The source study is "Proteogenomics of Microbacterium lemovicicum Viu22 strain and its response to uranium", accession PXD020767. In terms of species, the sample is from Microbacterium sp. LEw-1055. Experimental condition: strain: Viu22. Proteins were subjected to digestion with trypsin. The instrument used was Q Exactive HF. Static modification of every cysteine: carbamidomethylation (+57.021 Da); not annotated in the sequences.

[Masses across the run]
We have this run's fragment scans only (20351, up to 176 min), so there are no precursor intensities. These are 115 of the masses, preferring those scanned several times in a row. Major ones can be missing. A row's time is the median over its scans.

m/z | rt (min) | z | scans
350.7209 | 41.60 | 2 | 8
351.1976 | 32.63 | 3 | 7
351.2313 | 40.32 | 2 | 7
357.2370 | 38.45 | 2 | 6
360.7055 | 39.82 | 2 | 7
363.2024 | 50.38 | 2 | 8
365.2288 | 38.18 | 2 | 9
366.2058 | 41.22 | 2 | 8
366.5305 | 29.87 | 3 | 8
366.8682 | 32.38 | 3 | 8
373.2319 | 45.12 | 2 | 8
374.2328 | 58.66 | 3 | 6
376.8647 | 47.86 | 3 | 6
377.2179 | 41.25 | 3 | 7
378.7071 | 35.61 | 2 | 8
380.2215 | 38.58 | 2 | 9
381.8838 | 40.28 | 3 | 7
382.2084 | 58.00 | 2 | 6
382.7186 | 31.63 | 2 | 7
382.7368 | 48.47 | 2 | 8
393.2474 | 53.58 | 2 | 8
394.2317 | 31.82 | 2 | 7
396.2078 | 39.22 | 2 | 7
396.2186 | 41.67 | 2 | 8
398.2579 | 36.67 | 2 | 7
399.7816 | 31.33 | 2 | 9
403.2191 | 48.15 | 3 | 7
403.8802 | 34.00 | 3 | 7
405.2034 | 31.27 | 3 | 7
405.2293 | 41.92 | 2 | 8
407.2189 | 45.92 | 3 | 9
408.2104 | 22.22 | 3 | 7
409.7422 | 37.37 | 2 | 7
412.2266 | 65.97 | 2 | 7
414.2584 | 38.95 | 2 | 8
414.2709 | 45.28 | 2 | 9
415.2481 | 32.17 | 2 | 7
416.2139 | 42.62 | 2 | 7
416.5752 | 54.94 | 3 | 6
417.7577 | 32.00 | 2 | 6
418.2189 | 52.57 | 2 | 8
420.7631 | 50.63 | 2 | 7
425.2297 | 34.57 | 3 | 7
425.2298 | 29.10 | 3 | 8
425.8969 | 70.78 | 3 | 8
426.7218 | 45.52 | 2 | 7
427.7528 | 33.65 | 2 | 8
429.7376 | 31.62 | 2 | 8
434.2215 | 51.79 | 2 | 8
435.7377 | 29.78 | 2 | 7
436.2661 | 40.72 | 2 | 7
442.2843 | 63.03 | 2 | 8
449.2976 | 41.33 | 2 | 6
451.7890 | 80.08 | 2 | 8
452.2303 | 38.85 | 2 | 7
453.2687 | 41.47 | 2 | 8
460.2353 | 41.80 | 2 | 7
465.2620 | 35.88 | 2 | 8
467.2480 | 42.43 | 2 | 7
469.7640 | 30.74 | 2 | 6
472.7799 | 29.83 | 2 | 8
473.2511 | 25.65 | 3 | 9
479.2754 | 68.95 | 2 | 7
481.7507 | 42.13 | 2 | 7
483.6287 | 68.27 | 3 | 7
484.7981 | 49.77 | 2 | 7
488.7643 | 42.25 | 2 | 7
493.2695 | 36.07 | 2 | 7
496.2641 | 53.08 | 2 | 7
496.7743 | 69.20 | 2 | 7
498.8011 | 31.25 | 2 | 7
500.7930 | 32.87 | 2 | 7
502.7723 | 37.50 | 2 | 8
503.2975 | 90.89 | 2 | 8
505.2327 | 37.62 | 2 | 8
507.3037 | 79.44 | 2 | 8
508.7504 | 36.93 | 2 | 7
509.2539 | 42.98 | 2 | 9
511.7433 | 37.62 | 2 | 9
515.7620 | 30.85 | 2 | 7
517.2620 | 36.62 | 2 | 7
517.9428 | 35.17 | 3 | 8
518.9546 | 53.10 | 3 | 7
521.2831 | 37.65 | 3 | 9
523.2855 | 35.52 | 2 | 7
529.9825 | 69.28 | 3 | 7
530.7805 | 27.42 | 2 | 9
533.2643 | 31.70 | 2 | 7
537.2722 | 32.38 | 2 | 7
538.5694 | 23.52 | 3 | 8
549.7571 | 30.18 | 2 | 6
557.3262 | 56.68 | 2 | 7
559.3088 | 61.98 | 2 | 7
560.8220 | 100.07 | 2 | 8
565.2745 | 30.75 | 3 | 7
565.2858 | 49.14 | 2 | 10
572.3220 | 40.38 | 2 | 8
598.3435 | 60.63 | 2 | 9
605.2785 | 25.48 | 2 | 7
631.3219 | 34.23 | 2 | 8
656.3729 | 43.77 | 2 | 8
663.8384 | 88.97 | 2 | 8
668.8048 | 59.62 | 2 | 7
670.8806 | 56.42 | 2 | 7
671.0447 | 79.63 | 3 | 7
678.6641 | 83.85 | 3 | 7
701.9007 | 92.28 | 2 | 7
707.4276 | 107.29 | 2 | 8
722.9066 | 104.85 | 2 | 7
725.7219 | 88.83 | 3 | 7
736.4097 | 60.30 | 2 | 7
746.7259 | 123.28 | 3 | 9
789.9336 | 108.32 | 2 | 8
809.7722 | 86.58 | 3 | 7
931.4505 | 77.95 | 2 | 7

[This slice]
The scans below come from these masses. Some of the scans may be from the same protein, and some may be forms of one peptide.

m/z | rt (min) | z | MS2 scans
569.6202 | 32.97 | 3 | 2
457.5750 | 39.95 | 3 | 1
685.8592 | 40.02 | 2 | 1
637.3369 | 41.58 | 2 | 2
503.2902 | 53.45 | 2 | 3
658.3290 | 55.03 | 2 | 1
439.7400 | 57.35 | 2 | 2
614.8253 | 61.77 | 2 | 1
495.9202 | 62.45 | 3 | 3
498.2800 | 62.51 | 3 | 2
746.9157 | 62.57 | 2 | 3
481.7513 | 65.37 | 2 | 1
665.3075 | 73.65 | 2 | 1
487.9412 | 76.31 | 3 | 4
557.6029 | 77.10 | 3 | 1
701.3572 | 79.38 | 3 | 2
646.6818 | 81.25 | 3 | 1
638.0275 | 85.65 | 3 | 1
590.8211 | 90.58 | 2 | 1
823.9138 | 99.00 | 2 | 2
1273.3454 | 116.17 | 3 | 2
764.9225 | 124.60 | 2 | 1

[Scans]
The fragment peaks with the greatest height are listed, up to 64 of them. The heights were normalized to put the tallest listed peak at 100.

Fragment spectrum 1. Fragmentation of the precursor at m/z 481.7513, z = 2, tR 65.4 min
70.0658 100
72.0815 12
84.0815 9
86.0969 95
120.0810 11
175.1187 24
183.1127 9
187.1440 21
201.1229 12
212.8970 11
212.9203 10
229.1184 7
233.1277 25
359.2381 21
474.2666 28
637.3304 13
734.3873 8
Fragment annotation: 175.1187 = y1; 359.2381 = y3; 474.2666 = y4; 637.3304 = y5; 734.3873 = y6; 229.1184 = b2; 201.1229 = a2; 70.0658 = imm(P); 86.0969 = imm(L/I)
First choice: LDPYDLAR
P(correct): 0.99

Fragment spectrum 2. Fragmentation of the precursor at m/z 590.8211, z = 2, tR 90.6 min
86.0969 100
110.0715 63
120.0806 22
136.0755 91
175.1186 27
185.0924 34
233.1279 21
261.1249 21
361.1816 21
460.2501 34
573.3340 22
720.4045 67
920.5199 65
Fragment annotation: 175.1186 = y1; 361.1816 = y3; 460.2501 = y4; 573.3340 = y5; 720.4045 = y6; 920.5199 = y8; 261.1249 = b2; 233.1279 = a2; 185.0924 = internal PS; 86.0969 = imm(L/I); 120.0806 = imm(F); 136.0755 = imm(Y)
First choice: YPSIFLVGER
P(correct): 0.99

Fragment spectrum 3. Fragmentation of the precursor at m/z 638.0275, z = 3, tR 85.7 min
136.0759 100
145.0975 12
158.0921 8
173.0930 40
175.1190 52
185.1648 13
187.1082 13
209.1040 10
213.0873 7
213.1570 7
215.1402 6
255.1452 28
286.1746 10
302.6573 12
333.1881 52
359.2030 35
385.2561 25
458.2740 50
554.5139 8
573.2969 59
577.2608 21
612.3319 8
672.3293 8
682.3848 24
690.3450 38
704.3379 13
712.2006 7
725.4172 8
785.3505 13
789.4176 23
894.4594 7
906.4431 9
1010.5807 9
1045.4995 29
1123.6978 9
Fragment annotation: 175.1190 = y1; 333.1881 = y3; 577.2608 = y5; 690.3450 = y6; 789.4176 = y7; 173.0930 = b2; 286.1746 = b3; 1010.5807 = b10; 158.0921 = y1-NH3; 672.3293 = y6-H2O; 725.4172 = b7-H2O; 145.0975 = a2
First choice: TALITKDPAVLVLEDGTR
P(correct): 0.90

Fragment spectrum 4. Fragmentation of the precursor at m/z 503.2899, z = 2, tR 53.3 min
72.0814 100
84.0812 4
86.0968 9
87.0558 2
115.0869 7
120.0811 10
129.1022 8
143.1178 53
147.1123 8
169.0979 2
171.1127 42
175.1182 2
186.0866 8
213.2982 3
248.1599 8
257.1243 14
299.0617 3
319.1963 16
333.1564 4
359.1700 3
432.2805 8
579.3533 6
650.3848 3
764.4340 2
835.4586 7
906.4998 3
Fragment annotation: 147.1123 = y1; 248.1599 = y2; 319.1963 = y3; 432.2805 = y4; 579.3533 = y5; 650.3848 = y6; 764.4340 = y7; 835.4586 = y8; 906.4998 = y9; 171.1127 = b2; 129.1022 = y1-H2O; 143.1178 = a2; 186.0866 = internal AN; 257.1243 = internal AAN; 333.1564 = internal NAF; 72.0814 = imm(V); 84.0812 = imm(K-NH3); 86.0968 = imm(L/I); 87.0558 = imm(N); 120.0811 = imm(F)
First choice: VAANAFLATK
P(correct): 0.99

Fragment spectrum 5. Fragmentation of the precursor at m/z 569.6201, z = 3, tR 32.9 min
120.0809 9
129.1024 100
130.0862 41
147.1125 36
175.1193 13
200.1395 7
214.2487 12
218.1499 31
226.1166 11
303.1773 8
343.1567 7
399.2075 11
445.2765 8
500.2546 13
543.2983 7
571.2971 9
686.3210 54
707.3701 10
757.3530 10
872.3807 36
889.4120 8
Fragment annotation: 147.1125 = y1; 218.1499 = y2; 445.2765 = y4; 707.3701 = y6; 399.2075 = b4; 500.2546 = b5; 571.2971 = b6; 686.3210 = b7; 757.3530 = b8; 872.3807 = b9; 129.1024 = y1-H2O; 130.0862 = y1-NH3; 200.1395 = y2-H2O; 543.2983 = a6; 120.0809 = imm(F)
First choice: RAGNTADADKFDNLAK
P(correct): 0.99

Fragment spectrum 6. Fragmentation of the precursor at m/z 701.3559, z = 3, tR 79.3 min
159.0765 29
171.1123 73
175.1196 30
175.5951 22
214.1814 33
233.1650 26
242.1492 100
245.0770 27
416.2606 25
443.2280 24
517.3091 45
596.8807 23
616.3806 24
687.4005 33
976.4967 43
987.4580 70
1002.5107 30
Fragment annotation: 175.1196 = y1; 416.2606 = y4; 517.3091 = y5; 616.3806 = y6; 1002.5107 = y10; 159.0765 = b2; 443.2280 = b5; 987.4580 = b10; 171.1123 = internal AV; 242.1492 = internal IGA; 245.0770 = internal DE
First choice: TGAGRPFADNLADEAVTIGAR
P(correct): 0.90

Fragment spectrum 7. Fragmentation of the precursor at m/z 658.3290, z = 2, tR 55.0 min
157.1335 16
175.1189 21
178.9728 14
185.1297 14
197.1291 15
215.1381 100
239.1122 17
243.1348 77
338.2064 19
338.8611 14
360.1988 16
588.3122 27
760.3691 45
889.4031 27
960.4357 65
Fragment annotation: 175.1189 = y1; 360.1988 = y4; 588.3122 = y6; 760.3691 = y8; 889.4031 = y9; 960.4357 = y10; 243.1348 = b2; 338.2064 = b3-H2O; 215.1381 = a2; 157.1335 = internal LA-CO; 185.1297 = internal LA
First choice: ELLAEGDVEGAGR
P(correct): 0.99

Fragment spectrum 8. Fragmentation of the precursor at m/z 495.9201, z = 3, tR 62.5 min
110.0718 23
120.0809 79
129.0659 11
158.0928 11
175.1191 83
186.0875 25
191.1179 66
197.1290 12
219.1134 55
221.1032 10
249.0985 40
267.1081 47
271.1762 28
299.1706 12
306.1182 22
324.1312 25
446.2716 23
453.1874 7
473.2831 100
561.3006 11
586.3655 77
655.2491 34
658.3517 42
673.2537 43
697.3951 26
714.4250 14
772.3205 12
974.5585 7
Fragment annotation: 175.1191 = y1; 473.2831 = y4; 586.3655 = y5; 714.4250 = y6; 267.1081 = b2; 324.1312 = b3; 673.2537 = b6; 772.3205 = b7; 158.0928 = y1-NH3; 271.1762 = y2-NH3; 697.3951 = y6-NH3; 249.0985 = b2-H2O; 306.1182 = b3-H2O; 453.1874 = b4-H2O; 655.2491 = b6-H2O; 186.0875 = internal GQ; 299.1706 = internal QIG; 110.0718 = imm(H); 120.0809 = imm(F)
First choice: EHGFSDVQIGQLR
P(correct): 0.99

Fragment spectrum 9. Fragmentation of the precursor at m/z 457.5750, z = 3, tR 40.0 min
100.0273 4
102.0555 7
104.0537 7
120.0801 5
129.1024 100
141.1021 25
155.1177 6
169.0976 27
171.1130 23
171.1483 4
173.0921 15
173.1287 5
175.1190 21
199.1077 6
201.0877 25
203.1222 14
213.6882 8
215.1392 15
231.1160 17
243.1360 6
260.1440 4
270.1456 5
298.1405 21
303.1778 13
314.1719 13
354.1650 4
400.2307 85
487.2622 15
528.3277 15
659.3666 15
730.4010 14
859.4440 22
Fragment annotation: 175.1190 = y1; 303.1778 = y3; 400.2307 = y4; 528.3277 = y5; 659.3666 = y6; 730.4010 = y7; 859.4440 = y8; 199.1077 = b2; 270.1456 = b3; 171.1130 = a2; 298.1405 = internal PAE; 314.1719 = internal AEI; 102.0555 = imm(E); 104.0537 = imm(M)
First choice: TPAEIEAMKPAGR
P(correct): 0.99

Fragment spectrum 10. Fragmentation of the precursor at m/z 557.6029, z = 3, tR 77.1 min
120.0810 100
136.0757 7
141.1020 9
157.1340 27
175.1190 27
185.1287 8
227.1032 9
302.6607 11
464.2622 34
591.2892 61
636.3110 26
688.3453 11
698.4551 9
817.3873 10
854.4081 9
Fragment annotation: 175.1190 = y1; 464.2622 = y4; 636.3110 = y6; 591.2892 = b5; 688.3453 = b6; 817.3873 = b7; 227.1032 = internal PE; 120.0810 = imm(F)
First choice: RFATDPEAFGDAFAR
P(correct): 0.90

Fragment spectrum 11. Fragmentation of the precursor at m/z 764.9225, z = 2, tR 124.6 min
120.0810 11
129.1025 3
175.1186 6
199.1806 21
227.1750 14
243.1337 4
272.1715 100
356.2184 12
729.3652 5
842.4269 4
Fragment annotation: 175.1186 = y1; 272.1715 = y2; 842.4269 = y8; 227.1750 = b2; 356.2184 = b3; 199.1806 = a2; 243.1337 = internal LE; 120.0810 = imm(F)
First choice: LLELFALVGDADPR
P(correct): 0.90

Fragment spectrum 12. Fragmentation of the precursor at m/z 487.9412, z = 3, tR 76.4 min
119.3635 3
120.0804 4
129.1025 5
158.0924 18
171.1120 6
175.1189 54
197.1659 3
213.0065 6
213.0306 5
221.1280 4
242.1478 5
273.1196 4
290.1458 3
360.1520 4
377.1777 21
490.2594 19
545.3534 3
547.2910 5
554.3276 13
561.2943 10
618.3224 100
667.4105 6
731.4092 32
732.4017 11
Fragment annotation: 175.1189 = y1; 290.1458 = y2; 377.1777 = y3; 490.2594 = y4; 561.2943 = y5; 547.2910 = b5; 618.3224 = b6; 731.4092 = b7; 158.0924 = y1-NH3; 273.1196 = y2-NH3; 360.1520 = y3-NH3; 554.3276 = b6-CH4SO; 667.4105 = b7-CH4SO; 171.1120 = internal LG; 242.1478 = internal LGA
First choice: KM(+15.99)ISAALLGALSDR
P(correct): 0.99

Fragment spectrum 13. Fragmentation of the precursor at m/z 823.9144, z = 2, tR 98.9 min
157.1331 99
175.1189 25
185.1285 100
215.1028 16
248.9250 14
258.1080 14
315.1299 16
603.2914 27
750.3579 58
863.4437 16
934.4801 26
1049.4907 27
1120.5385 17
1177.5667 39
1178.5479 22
Fragment annotation: 175.1189 = y1; 603.2914 = y5; 750.3579 = y6; 863.4437 = y7; 934.4801 = y8; 1120.5385 = y10; 1177.5667 = y11; 185.1285 = b2; 157.1331 = a2; 215.1028 = internal VD; 258.1080 = internal ADA; 315.1299 = internal DAGA
First choice: ALVDAGADAIFPEAMR
P(correct): 0.99

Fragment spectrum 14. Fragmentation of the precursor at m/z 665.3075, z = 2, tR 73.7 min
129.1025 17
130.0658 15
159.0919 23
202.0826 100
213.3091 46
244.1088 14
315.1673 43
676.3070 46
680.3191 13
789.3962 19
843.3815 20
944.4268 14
Fragment annotation: 680.3191 = y6; 843.3815 = y7; 944.4268 = y8; 159.0919 = imm(W)
First choice: AAGWTYYGMGRP
P(correct): 0.90

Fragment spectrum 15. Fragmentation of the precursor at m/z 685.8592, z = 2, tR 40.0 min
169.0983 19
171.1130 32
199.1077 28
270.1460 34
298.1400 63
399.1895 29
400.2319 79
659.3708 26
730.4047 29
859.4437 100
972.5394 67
Same neutral mass as scan 9, at another charge and at about the same time. The peaks in common include that scan's b2, b3, y4, y6, y7 and y8.
Fragment annotation: 400.2319 = y4; 659.3708 = y6; 730.4047 = y7; 859.4437 = y8; 972.5394 = y9; 199.1077 = b2; 270.1460 = b3; 399.1895 = b4; 171.1130 = a2; 169.0983 = internal PA; 298.1400 = internal PAE
First choice: TPAEIEAMKPAGR
P(correct): 0.99

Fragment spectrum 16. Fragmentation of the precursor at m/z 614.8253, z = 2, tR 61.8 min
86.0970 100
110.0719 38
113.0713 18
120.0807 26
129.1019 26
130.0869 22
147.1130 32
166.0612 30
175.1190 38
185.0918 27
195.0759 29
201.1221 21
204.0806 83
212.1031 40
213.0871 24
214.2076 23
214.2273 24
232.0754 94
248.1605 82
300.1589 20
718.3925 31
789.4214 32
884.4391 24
Fragment annotation: 147.1130 = y1; 248.1605 = y2; 718.3925 = y6; 212.1031 = b2; 129.1019 = y1-H2O; 130.0869 = y1-NH3; 195.0759 = b2-NH3; 185.0918 = internal PD-CO; 213.0871 = internal PD; 86.0970 = imm(L/I)
First choice: NPDIAVEIETK
P(correct): 0.99

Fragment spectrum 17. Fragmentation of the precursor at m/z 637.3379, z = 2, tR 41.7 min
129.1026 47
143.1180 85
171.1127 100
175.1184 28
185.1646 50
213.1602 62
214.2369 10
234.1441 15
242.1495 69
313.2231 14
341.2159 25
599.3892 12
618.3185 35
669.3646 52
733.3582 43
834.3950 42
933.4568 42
Fragment annotation: 175.1184 = y1; 618.3185 = y6; 834.3950 = y8; 933.4568 = y9; 171.1127 = b2; 242.1495 = b3; 341.2159 = b4; 143.1180 = a2; 313.2231 = a4
First choice: AVAVVTDTAAAER
P(correct): 0.90

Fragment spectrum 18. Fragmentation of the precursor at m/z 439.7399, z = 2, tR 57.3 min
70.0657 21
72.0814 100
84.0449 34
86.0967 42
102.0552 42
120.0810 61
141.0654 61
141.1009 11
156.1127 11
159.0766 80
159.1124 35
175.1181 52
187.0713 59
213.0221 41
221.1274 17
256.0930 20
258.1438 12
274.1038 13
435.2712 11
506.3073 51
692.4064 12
Fragment annotation: 175.1181 = y1; 435.2712 = y3; 506.3073 = y4; 692.4064 = y6; 187.0713 = b2; 274.1038 = b3; 256.0930 = b3-H2O; 159.0766 = a2; 258.1438 = internal SVA; 72.0814 = imm(V); 84.0449 = imm(E-H2O); 86.0967 = imm(L/I); 102.0552 = imm(E); 120.0810 = imm(F)
First choice: GESVAFLR
P(correct): 0.99

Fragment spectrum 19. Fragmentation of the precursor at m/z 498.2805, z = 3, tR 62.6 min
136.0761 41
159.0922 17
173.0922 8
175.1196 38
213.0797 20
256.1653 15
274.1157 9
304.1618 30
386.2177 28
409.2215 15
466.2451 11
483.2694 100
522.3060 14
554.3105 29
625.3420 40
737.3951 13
Fragment annotation: 175.1196 = y1; 386.2177 = y4; 483.2694 = y5; 554.3105 = y6; 625.3420 = y7; 256.1653 = b3; 466.2451 = y5-NH3; 737.3951 = b10-H2O
First choice: VGVIGGAGGSLAAPGGPR
P(correct): 0.90

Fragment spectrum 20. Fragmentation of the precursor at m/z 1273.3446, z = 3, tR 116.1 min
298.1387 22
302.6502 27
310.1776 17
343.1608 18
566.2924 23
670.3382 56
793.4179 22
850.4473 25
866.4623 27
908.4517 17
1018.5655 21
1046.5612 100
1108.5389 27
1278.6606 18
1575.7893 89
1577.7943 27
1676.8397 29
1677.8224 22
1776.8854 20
Fragment annotation: 310.1776 = y2; 566.2924 = y5; 793.4179 = y7; 908.4517 = y8; 1278.6606 = y12; 1575.7893 = y15; 1676.8397 = y16; 850.4473 = b8; 1046.5612 = b10; 1018.5655 = a10; 298.1387 = internal PAE; 343.1608 = internal VDQ
First choice: LSGSSYRVPVPTGSIVDLTIVTPAEGLTVDQVNAAYK
P(correct): 0.90

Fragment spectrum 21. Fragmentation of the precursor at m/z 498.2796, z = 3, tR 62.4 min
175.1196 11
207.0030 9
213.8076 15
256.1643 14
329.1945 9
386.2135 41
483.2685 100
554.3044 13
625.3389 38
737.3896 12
Same precursor as scan 19 and at about the same time. The peaks in common include that scan's b3, y1, y4, y5, y6 and y7.
Fragment annotation: 175.1196 = y1; 329.1945 = y3; 386.2135 = y4; 483.2685 = y5; 554.3044 = y6; 625.3389 = y7; 256.1643 = b3; 737.3896 = b10-H2O
First choice: VGVIGGAGGSLAAPGGPR
P(correct): 0.90

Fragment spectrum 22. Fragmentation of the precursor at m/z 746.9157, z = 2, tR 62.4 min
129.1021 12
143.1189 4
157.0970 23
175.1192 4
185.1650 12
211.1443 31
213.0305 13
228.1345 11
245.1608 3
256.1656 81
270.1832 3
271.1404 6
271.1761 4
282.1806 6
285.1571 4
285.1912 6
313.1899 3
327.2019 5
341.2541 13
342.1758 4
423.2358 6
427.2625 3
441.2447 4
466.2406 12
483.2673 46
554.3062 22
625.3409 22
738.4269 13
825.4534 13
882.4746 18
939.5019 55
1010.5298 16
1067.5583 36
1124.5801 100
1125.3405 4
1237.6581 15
Same neutral mass as scan 21, at another charge and at about the same time. The peaks in common include scan 21's b3, y1, y5, y6 and y7.
Fragment annotation: 175.1192 = y1; 483.2673 = y5; 554.3062 = y6; 625.3409 = y7; 738.4269 = y8; 825.4534 = y9; 882.4746 = y10; 939.5019 = y11; 1010.5298 = y12; 1067.5583 = y13; 1124.5801 = y14; 1237.6581 = y15; 157.0970 = b2; 256.1656 = b3; 466.2406 = y5-NH3; 129.1021 = a2; 228.1345 = internal IGG; 270.1832 = internal GVI; 327.2019 = internal GVIG
First choice: VGVIGGAGGSLAAPGGPR
P(correct): 0.99

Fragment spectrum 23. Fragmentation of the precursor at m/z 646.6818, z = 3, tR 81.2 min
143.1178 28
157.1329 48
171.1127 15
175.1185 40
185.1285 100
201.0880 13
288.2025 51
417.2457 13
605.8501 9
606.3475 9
Fragment annotation: 175.1185 = y1; 288.2025 = y2; 417.2457 = y3; 605.8501 = y11++; 185.1285 = b2; 157.1329 = a2; 143.1178 = internal AV-CO; 171.1127 = internal AV; 201.0880 = internal AE; 606.3475 = y11++ iso1
First choice: IAVAEEDPAAVALRDELR
P(correct): 0.90

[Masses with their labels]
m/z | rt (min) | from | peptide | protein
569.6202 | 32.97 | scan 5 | RAGNTADADKFDNLAK | -
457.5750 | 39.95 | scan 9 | TPAEIEAMKPAGR | -
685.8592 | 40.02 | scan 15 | TPAEIEAMKPAGR | -
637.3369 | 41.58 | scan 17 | AVAVVTDTAAAER | -
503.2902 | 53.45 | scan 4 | VAANAFLATK | a variant or close relative of UDP-glucose 6-dehydrogenase (A0A2T7WQZ0)
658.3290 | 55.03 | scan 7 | ELLAEGDVEGAGR | -
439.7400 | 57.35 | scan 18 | GESVAFLR | UDP-glucose 6-dehydrogenase (A0A2T7WQZ0)
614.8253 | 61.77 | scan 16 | NPDIAVEIETK | -
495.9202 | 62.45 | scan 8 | EHGFSDVQIGQLR | -
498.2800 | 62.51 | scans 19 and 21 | VGVIGGAGGSLAAPGGPR | -
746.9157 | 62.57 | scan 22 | VGVIGGAGGSLAAPGGPR | -
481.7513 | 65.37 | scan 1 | LDPYDLAR | -
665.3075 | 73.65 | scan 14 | AAGWTYYGMGRP | UDP-glucose 6-dehydrogenase (A0A2T7WQZ0)
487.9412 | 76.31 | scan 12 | KM(+15.99)ISAALLGALSDR | -
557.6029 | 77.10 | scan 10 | RFATDPEAFGDAFAR | -
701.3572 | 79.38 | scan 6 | TGAGRPFADNLADEAVTIGAR | -
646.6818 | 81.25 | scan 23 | IAVAEEDPAAVALRDELR | -
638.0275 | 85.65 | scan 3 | TALITKDPAVLVLEDGTR | -
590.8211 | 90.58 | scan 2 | YPSIFLVGER | -
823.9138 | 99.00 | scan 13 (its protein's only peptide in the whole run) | ALVDAGADAIFPEAMR | prpB (rests on one peptide)
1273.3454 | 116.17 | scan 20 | LSGSSYRVPVPTGSIVDLTIVTPAEGLTVDQVNAAYK | -
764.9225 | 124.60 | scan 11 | LLELFALVGDADPR | -

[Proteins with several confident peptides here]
- Scans 4, 14 and 18: 3 peptides of UDP-glucose 6-dehydrogenase (DC432_05145, A0A2T7WQZ0, Microbacterium testaceum) or of its close relatives.